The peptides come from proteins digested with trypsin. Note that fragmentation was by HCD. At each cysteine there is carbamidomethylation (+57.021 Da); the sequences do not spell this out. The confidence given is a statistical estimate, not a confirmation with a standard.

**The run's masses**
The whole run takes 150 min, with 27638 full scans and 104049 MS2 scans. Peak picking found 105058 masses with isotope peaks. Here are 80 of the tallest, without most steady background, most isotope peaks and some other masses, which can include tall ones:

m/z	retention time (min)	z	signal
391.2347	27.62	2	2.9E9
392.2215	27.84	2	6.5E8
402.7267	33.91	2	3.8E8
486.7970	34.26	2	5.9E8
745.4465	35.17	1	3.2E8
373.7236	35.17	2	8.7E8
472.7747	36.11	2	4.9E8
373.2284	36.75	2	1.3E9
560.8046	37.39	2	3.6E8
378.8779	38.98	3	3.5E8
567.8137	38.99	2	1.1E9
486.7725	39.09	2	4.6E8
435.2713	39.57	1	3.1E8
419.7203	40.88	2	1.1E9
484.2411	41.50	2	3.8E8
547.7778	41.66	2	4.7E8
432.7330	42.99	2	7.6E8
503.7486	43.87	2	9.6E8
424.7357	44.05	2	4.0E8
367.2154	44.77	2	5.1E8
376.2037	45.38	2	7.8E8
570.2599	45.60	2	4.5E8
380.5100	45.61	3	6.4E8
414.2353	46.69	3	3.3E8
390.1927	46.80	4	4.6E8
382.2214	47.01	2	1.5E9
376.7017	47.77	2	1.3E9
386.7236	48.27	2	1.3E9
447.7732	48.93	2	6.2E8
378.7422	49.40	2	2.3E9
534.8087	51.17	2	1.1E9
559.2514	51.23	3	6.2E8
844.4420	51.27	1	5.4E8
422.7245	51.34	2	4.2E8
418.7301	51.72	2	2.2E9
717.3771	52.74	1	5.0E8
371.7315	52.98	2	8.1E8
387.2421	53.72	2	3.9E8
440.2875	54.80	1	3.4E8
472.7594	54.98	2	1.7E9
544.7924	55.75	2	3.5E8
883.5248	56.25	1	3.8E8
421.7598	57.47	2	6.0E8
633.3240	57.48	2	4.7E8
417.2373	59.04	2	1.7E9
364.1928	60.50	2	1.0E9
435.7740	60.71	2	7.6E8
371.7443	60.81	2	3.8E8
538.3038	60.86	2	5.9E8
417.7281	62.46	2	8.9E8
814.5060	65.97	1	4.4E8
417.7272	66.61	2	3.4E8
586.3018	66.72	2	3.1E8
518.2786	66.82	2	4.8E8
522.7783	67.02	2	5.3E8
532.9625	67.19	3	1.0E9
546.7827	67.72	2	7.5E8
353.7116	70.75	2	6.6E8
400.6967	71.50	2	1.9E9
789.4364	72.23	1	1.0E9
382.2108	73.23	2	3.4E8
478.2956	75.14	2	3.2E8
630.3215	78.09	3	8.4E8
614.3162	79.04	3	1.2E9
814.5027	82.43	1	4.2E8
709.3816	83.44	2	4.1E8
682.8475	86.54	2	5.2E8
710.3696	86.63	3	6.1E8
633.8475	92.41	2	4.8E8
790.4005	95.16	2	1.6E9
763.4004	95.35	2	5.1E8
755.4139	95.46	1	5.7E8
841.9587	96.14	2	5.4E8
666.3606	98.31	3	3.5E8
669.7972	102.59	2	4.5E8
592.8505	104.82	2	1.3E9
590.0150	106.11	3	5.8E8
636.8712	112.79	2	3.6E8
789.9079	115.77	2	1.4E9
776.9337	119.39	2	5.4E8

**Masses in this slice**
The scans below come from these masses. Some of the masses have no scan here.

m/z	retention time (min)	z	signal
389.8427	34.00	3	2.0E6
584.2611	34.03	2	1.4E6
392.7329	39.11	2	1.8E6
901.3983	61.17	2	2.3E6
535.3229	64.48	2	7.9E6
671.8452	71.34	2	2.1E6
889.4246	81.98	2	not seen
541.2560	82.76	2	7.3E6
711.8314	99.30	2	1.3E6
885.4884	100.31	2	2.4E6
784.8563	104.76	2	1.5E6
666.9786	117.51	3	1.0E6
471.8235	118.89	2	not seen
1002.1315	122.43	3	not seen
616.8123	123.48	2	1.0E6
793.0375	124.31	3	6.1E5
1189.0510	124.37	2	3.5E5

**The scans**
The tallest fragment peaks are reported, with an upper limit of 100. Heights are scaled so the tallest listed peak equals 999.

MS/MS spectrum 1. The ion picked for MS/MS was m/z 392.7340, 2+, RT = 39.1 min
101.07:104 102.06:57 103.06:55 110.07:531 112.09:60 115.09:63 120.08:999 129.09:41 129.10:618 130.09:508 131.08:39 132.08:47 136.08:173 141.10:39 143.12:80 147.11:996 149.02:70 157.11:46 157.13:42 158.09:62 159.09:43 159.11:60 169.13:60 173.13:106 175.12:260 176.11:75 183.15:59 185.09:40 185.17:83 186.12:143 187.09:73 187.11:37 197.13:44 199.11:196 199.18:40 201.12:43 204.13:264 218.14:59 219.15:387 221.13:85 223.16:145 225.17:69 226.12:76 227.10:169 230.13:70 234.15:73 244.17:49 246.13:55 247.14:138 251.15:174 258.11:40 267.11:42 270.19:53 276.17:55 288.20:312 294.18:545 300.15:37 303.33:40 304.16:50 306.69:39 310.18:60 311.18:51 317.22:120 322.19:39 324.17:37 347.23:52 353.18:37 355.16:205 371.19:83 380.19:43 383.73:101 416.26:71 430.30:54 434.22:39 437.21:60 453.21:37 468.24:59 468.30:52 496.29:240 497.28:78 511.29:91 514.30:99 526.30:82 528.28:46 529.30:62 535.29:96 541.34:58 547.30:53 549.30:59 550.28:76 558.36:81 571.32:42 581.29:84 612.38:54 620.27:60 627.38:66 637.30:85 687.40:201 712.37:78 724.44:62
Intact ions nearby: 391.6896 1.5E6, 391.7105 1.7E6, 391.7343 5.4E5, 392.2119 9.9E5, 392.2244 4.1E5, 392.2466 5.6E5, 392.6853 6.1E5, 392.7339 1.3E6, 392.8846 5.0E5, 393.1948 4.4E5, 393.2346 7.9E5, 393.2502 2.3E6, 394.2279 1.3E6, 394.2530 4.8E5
Interpretation: PEQLIGK 98%
Annotated peaks:
147.11	y1
204.13	y2
317.22	y3
430.30	y4
558.36	y5
687.40	y6
227.10	b2
355.16	b3
468.24	b4
129.10	y1-H2O
130.09	y1-NH3
186.12	y2-H2O
187.11	y2-NH3
541.34	y5-NH3
199.11	a2
383.73	prec-H2O^2
353.18	internal EQL-H2O
371.19	internal EQL
101.07	imm. Q
102.06	imm. E

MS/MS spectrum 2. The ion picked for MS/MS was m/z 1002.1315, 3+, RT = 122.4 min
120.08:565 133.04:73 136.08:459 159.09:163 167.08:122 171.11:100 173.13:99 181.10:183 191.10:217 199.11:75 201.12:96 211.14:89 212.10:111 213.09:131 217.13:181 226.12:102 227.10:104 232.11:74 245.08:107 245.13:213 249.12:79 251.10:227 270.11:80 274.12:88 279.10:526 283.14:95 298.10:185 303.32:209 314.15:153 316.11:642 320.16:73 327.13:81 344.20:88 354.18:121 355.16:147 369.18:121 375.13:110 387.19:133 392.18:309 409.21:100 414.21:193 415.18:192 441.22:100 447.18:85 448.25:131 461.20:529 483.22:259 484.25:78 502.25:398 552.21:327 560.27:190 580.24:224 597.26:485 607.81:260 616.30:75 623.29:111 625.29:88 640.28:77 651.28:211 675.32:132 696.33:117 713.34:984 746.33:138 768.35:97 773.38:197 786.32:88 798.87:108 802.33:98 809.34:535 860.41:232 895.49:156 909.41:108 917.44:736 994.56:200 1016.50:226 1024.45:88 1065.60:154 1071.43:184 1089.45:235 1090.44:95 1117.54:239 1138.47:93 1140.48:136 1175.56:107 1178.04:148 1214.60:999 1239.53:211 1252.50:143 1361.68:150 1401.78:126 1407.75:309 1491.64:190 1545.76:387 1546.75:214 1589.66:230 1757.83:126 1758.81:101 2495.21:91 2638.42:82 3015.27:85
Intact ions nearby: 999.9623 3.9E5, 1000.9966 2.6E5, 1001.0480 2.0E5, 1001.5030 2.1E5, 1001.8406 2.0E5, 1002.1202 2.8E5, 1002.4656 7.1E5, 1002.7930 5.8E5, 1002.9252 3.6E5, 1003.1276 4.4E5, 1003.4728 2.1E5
Interpretation: DYLCVPEQQNPDPSFPTVGFPNPEEK 99%
Annotated peaks:
502.25	y4
713.34	y6
860.41	y7
917.44	y8
1016.50	y9
1214.60	y11
607.81	y11^2
1361.68	y12
1545.76	y14
773.38	y14^2
1757.83	y16
279.10	b2
392.18	b3
552.21	b4
651.28	b5
387.19	y3-H2O
251.10	a2
623.29	a5
327.13	internal NPD
355.16	internal PEQ
483.22	internal PEQQ
597.26	internal PEQQN
120.08	imm. F
133.04	imm. C(cam)
136.08	imm. Y

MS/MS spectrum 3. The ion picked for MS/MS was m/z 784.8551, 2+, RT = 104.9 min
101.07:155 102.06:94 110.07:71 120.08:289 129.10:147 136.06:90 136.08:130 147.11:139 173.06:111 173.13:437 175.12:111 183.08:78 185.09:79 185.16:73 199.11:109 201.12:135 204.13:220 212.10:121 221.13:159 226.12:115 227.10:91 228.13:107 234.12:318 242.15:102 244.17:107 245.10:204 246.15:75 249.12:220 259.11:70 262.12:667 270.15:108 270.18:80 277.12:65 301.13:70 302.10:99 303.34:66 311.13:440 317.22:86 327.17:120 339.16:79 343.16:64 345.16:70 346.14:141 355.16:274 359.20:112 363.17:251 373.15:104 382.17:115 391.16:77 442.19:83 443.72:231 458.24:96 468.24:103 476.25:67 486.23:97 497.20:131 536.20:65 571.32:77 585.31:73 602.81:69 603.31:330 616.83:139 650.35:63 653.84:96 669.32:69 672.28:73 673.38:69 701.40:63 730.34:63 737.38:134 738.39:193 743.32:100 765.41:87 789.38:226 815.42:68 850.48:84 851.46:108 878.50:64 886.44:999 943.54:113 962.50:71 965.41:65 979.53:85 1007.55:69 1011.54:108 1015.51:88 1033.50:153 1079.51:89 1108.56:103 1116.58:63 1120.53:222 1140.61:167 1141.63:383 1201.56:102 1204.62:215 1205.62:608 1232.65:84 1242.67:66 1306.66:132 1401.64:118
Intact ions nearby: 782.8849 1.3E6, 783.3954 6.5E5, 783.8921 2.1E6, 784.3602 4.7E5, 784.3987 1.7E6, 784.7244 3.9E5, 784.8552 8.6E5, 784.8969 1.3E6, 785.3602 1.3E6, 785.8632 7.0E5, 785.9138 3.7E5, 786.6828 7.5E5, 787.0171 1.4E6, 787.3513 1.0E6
Interpretation: GDEFSFPPGFEPSR 99%
Annotated peaks:
175.12	y1
359.20	y3
789.38	y7
886.44	y8
443.72	y8^2
1033.50	y9
1120.53	y10
173.06	b2
302.10	b3
536.20	b5
1015.51	y9-H2O
102.06	imm. E
120.08	imm. F

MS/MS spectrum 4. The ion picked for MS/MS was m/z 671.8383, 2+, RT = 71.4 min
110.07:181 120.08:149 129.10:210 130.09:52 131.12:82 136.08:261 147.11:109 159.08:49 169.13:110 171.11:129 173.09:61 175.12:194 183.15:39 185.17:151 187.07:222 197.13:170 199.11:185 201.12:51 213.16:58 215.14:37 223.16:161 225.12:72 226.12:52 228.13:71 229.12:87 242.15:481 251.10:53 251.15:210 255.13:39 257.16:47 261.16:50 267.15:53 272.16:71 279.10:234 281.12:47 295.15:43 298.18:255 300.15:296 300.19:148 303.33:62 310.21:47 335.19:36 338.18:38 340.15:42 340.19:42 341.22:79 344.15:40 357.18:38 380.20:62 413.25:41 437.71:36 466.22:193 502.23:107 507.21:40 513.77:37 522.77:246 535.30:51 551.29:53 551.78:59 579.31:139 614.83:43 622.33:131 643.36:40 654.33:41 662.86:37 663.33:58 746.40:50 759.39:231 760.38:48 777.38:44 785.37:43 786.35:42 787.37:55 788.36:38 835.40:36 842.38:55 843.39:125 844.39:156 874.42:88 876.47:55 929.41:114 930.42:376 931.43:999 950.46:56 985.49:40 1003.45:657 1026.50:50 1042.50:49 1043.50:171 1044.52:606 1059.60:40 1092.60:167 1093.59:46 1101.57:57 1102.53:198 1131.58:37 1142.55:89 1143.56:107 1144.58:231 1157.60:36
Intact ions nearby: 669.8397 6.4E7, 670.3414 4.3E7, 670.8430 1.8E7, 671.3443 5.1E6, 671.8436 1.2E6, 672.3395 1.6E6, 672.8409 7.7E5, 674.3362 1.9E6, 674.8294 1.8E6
Interpretation: not identified

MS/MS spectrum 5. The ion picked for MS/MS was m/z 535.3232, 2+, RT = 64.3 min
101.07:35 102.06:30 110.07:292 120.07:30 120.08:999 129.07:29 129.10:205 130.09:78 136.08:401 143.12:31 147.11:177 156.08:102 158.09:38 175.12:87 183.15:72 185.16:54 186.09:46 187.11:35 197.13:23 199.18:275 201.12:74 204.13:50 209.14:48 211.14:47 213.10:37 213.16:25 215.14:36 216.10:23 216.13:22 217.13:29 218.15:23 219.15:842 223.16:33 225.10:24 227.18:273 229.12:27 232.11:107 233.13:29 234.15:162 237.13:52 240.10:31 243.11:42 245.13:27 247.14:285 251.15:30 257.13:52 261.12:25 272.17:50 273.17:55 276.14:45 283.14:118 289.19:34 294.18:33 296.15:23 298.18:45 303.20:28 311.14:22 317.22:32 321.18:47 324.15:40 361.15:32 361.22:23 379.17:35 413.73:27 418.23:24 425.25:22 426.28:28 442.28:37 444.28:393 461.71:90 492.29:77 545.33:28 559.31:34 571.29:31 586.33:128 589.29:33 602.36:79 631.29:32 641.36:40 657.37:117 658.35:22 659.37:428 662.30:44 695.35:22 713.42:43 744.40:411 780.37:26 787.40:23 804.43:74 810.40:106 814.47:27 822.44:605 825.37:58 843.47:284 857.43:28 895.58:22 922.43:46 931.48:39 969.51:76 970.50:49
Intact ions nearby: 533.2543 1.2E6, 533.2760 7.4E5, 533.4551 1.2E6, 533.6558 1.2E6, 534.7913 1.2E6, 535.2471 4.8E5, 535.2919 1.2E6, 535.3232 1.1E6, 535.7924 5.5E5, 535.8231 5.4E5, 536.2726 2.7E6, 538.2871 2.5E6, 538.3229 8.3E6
Interpretation: LLVSAGSPVAR 99%
Annotated peaks:
175.12	y1
442.28	y4
586.33	y6
657.37	y7
744.40	y8
843.47	y9
227.18	b2
158.09	y1-NH3
425.25	y4-NH3
413.73	y9-NH3^2
199.18	a2
Probable second peptide in the scan: FPYDEDVGK (2+), giving y1 147.11, y2 204.13, b2 245.13, y3 303.20, y4 418.23, y6 662.30, y7 825.37

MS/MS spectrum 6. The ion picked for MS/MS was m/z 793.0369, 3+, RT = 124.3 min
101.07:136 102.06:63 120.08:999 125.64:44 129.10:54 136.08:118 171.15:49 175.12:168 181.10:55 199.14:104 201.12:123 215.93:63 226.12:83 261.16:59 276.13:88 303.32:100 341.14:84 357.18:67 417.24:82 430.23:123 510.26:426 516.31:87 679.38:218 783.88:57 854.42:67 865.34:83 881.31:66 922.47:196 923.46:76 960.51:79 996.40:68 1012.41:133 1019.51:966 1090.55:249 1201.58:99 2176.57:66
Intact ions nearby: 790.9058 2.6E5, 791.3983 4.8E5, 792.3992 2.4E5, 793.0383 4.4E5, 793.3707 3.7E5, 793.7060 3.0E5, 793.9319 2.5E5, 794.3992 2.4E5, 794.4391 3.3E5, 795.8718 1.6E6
Interpretation: LSFNCENFFQAPQDYVLER 99%
Annotated peaks:
175.12	y1
417.24	y3
516.31	y4
679.38	y5
922.47	y7
1019.51	y8
510.26	y8^2
1090.55	y9
201.12	b2
865.34	b7
1012.41	b8
1201.58	y10-NH3
226.12	internal PQ
276.13	internal FQ
341.14	internal PQD
101.07	imm. Q
102.06	imm. E
120.08	imm. F
136.08	imm. Y

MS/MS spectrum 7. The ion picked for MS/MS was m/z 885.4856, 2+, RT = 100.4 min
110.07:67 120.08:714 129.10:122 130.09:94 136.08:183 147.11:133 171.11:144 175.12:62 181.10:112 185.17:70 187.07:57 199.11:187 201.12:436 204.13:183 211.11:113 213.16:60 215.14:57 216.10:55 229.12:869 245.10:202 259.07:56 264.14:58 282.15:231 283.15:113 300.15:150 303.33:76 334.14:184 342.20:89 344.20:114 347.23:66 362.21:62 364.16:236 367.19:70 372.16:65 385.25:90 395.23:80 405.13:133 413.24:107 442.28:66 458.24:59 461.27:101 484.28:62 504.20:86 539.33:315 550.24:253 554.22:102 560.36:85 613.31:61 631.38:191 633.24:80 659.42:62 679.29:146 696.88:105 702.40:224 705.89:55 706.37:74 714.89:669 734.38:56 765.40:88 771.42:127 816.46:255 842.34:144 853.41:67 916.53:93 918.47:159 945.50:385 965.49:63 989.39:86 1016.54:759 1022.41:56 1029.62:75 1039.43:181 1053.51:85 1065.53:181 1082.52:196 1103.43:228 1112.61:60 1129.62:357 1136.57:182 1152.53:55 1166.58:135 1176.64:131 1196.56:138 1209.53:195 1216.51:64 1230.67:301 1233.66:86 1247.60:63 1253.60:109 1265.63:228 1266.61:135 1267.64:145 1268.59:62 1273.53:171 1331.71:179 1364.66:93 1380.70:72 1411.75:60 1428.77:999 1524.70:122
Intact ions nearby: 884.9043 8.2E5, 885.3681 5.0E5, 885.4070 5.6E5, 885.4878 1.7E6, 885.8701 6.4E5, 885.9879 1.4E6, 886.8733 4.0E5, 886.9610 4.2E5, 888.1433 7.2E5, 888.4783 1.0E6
Interpretation: EVIPTTLAENAGLNSIK 99%
Annotated peaks:
147.11	y1
347.23	y3
461.27	y4
631.38	y6
816.46	y8
945.50	y9
1016.54	y10
1129.62	y11
1230.67	y12
1331.71	y13
1428.77	y14
714.89	y14^2
771.42	y15^2
229.12	b2
342.20	b3
129.10	y1-H2O
130.09	y1-NH3
1112.61	y11-NH3
1411.75	y14-NH3
705.89	y14-H2O^2
706.37	y14-NH3^2
211.11	b2-H2O
201.12	a2
171.11	internal GL
181.10	internal PT-H2O
185.17	internal VI-CO
199.11	internal PT
213.16	internal VI
215.14	internal TL
282.15	internal PTT-H2O
300.15	internal PTT
413.24	internal IPTT
484.28	internal PTTLA
613.31	internal PTTLAE

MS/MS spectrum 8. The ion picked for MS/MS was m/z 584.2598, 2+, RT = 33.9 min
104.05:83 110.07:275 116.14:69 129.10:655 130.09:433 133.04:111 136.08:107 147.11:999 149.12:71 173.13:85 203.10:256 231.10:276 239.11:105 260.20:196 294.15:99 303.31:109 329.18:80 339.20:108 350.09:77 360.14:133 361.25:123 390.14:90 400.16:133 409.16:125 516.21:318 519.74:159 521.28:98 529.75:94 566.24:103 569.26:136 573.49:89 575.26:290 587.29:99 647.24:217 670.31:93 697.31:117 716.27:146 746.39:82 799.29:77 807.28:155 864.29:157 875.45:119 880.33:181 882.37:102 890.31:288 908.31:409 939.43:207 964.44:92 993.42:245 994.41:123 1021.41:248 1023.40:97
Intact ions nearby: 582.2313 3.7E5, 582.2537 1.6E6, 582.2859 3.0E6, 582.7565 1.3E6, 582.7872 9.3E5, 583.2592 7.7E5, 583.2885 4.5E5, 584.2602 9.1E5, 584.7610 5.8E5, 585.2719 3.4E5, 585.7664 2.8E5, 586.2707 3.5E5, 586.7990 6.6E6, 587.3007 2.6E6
Interpretation: ERDDMCTLK 99%
Annotated peaks:
147.11	y1
260.20	y2
361.25	y3
521.28	y4
882.37	y7
519.74	y8^2
516.21	b4
647.24	b5
807.28	b6
908.31	b7
1021.41	b8
129.10	y1-H2O
130.09	y1-NH3
890.31	b7-H2O
880.33	a7
993.42	a8
575.26	prec-H2O^2
104.05	imm. M
133.04	imm. C(cam)

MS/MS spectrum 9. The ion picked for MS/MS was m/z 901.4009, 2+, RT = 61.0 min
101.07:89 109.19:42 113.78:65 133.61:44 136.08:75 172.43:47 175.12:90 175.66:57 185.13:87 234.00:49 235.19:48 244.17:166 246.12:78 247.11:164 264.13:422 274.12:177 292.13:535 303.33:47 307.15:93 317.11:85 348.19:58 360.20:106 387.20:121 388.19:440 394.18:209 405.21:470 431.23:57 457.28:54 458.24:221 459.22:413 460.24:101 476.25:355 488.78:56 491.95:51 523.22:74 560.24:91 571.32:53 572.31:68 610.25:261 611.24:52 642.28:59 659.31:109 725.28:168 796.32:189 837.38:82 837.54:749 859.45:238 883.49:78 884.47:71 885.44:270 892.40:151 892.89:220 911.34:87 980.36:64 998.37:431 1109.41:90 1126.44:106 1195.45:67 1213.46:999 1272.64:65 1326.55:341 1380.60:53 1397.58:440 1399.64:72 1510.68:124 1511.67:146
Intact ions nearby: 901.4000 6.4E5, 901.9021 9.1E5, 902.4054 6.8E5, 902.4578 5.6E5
Interpretation: QYIAISQSDADSESCK 99%
Annotated peaks:
307.15	y2
394.18	y3
523.22	y4
610.25	y5
725.28	y6
796.32	y7
911.34	y8
998.37	y9
1126.44	y10
1213.46	y11
1326.55	y12
1397.58	y13
1510.68	y14
837.38	y15^2
292.13	b2
405.21	b3
476.25	b4
980.36	y9-H2O
1109.41	y10-NH3
1195.45	y11-H2O
274.12	b2-H2O
387.20	b3-H2O
388.19	b3-NH3
458.24	b4-H2O
459.22	b4-NH3
571.32	b5-H2O
572.31	b5-NH3
101.07	a1
264.13	a2
892.40	prec-H2O^2
892.89	prec-NH3^2
185.13	internal IA
348.19	internal YIA
136.08	imm. Y
1511.67	y14+i

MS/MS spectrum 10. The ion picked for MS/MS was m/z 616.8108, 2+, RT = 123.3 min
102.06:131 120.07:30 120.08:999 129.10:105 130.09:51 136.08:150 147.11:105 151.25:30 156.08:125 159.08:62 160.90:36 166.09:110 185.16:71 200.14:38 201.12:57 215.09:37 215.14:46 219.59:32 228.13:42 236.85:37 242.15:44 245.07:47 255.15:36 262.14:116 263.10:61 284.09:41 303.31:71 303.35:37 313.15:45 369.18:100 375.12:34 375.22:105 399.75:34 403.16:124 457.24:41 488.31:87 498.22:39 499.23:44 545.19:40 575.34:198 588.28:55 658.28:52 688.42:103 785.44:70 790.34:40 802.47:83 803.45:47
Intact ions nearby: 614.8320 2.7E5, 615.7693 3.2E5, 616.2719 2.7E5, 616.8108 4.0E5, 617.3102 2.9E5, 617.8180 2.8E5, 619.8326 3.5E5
Interpretation: EDWGVASLIDK 99%
Annotated peaks:
147.11	y1
262.14	y2
375.22	y3
488.31	y4
575.34	y5
802.47	y8
245.07	b2
658.28	b6
129.10	y1-H2O
130.09	y1-NH3
785.44	y8-NH3
102.06	a1
403.16	a3
228.13	internal GVA

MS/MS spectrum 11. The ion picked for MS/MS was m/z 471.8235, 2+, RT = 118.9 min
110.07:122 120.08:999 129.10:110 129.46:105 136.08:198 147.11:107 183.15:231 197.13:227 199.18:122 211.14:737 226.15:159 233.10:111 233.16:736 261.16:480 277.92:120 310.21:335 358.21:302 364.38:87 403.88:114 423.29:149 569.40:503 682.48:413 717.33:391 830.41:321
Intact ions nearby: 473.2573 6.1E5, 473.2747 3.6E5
Interpretation: none found

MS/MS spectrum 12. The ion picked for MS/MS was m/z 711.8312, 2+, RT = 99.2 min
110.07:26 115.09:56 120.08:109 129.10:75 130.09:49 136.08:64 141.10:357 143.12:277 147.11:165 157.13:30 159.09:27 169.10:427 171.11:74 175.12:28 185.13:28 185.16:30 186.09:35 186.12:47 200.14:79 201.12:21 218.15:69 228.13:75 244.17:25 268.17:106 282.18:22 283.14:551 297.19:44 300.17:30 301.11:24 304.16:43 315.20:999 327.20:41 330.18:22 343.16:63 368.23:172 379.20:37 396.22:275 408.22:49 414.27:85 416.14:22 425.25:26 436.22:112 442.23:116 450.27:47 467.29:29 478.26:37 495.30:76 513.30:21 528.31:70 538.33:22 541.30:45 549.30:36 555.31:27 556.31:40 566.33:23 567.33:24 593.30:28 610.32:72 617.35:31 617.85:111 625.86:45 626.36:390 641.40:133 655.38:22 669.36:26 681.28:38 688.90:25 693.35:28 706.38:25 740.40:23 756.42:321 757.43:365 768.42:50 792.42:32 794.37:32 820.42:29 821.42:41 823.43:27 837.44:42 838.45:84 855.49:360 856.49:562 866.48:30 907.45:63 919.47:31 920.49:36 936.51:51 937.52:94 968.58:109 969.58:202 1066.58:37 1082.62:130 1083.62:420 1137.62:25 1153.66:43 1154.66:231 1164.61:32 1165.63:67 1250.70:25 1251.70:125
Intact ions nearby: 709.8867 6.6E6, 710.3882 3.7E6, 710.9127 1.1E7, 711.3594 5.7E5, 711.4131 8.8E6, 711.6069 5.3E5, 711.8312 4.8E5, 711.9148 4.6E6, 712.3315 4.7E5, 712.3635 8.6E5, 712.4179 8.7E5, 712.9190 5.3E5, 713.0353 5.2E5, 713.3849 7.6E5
Interpretation: ANDDVLLDFDER at M+1 50%
Annotated peaks:
175.12	y1
304.16	y2
681.28	y5
794.37	y6
907.45	y7
186.09	b2
301.11	b3
416.14	b4
120.08	imm. F

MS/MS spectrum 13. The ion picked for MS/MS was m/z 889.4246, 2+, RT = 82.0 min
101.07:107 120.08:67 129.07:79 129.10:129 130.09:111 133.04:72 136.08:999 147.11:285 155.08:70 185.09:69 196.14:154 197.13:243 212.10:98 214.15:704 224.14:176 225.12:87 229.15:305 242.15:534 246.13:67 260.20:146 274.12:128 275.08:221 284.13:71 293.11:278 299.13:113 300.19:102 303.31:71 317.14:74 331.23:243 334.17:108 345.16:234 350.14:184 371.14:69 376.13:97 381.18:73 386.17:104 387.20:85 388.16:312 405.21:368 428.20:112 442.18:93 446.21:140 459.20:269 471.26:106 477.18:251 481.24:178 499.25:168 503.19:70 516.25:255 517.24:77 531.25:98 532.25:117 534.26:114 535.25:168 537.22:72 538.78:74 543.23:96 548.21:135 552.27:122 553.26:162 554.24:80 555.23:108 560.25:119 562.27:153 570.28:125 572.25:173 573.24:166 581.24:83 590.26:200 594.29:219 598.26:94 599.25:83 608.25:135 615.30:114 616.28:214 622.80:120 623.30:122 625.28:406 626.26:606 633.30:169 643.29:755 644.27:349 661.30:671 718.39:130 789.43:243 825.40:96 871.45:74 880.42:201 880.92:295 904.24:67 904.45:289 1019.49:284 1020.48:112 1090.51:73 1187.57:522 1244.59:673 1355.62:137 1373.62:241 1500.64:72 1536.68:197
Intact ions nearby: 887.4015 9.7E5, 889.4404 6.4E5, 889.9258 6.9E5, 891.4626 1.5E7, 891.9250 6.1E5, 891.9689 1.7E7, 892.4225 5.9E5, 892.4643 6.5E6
Interpretation: QLYEGPADDANCIAIK 99%
Annotated peaks:
147.11	y1
260.20	y2
331.23	y3
718.39	y6
789.43	y7
904.45	y8
1019.49	y9
1090.51	y10
1187.57	y11
594.29	y11^2
1244.59	y12
622.80	y12^2
1373.62	y13
1536.68	y14
825.40	y15^2
242.15	b2
405.21	b3
534.26	b4
129.10	y1-H2O
130.09	y1-NH3
1355.62	y13-H2O
224.14	b2-H2O
225.12	b2-NH3
387.20	b3-H2O
516.25	b4-H2O
517.24	b4-NH3
1500.64	b14-H2O
101.07	a1
214.15	a2
880.42	prec-H2O^2
880.92	prec-NH3^2
155.08	internal GP
246.13	internal CI-CO
274.12	internal CI
275.08	internal NC
284.13	internal EGP
293.11	internal YE
345.16	internal CIA
350.14	internal YEG
388.16	internal NCI
459.20	internal ANCI
133.04	imm. C(cam)
136.08	imm. Y
623.30	y12^2+i

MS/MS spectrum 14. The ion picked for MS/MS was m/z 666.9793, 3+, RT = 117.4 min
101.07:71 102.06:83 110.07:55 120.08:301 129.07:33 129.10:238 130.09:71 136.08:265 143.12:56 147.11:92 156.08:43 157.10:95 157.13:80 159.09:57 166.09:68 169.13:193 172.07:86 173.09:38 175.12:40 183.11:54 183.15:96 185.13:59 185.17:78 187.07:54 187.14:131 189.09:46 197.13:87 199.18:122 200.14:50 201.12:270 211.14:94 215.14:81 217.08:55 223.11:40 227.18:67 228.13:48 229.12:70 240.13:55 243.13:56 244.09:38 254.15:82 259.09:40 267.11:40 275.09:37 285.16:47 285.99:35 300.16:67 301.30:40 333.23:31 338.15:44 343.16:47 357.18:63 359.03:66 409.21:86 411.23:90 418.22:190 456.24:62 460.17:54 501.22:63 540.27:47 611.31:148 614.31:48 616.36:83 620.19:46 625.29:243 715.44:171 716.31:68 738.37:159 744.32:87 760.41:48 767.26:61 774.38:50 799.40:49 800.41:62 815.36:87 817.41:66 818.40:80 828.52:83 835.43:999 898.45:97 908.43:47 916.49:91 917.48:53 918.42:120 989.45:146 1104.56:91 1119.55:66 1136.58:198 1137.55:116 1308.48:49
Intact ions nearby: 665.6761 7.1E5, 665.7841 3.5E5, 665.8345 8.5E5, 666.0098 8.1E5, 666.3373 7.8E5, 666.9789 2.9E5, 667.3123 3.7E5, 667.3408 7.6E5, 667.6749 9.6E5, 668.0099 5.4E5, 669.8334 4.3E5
Interpretation: TDENCFIGNIPLSEFSR 99%
Annotated peaks:
175.12	y1
409.21	y3
625.29	y5
738.37	y6
835.43	y7
418.22	y7^2
217.08	b2
460.17	b4
620.19	b5
767.26	b6
817.41	y7-H2O
818.40	y7-NH3
189.09	a2
285.16	internal IGN
102.06	imm. E
120.08	imm. F

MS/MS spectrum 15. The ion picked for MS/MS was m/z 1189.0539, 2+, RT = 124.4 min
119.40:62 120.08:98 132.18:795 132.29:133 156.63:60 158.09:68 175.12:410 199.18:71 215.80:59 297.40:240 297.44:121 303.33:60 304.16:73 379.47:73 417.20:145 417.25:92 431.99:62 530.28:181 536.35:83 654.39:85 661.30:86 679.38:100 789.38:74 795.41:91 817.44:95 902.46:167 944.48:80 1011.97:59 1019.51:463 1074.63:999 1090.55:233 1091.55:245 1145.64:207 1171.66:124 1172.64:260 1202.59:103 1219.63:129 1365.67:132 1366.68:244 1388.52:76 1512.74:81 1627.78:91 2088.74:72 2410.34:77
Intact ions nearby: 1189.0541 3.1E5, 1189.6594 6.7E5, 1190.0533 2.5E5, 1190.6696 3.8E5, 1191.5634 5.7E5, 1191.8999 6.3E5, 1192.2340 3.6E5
Same neutral mass as scan 6, in a different charge state and at about the same time. Recurring here: scan 6's y1, y3, y5, y8 and y9.
Interpretation: LSFNCENFFQAPQDYVLER 90%
Annotated peaks:
175.12	y1
304.16	y2
417.25	y3
679.38	y5
1019.51	y8
1090.55	y9
1365.67	y11
1512.74	y12
158.09	y1-NH3
120.08	imm. F
1091.55	y9+i

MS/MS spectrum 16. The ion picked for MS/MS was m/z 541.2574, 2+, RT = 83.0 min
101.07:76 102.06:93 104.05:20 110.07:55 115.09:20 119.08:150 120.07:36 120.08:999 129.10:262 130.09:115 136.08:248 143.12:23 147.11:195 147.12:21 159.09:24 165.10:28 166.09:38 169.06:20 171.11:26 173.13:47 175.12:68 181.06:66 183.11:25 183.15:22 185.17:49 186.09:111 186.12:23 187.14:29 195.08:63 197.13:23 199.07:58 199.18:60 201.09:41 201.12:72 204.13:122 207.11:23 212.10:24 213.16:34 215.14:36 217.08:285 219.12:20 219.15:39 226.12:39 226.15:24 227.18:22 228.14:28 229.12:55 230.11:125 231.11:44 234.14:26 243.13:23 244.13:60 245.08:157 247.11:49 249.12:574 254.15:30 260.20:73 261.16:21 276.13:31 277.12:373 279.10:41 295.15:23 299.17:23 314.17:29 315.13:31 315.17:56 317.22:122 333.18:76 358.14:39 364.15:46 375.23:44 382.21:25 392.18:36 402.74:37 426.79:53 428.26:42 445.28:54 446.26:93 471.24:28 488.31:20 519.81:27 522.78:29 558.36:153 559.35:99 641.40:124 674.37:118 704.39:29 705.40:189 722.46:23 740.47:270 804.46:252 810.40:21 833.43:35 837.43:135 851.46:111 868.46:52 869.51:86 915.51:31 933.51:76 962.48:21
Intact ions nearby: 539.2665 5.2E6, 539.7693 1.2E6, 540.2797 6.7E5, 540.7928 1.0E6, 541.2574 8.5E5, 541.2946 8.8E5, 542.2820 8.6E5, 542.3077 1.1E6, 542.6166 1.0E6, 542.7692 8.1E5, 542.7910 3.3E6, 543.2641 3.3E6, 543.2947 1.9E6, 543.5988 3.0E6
Interpretation: DEYDILEGK 99%
Annotated peaks:
147.11	y1
204.13	y2
333.18	y3
446.26	y4
559.35	y5
674.37	y6
837.43	y7
245.08	b2
129.10	y1-H2O
130.09	y1-NH3
186.12	y2-H2O
315.17	y3-H2O
428.26	y4-H2O
217.08	a2
392.18	internal YDI
471.24	internal DILE
102.06	imm. E
136.08	imm. Y
Probable second peptide in the scan: FEVM[Oxidation]LQGIK (2+), giving y2 260.20, b2 277.12, y3 317.22, y4 445.28, y5 558.36, y6 705.40, y7 804.46, y8 933.51

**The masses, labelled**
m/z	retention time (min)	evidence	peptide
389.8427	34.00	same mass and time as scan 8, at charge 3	ERDDMCTLK
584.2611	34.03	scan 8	ERDDMCTLK
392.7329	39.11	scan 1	PEQLIGK
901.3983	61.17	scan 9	QYIAISQSDADSESCK
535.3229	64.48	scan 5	LLVSAGSPVAR
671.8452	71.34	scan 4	no label
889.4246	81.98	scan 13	QLYEGPADDANCIAIK
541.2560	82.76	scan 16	DEYDILEGK
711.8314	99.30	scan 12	ANDDVLLDFDER at M+1 (uncertain)
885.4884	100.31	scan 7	EVIPTTLAENAGLNSIK
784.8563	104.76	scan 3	GDEFSFPPGFEPSR
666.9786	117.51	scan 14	TDENCFIGNIPLSEFSR
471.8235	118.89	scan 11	no label
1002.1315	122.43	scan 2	DYLCVPEQQNPDPSFPTVGFPNPEEK
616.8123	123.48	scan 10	EDWGVASLIDK
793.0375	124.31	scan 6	LSFNCENFFQAPQDYVLER
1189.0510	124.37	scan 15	LSFNCENFFQAPQDYVLER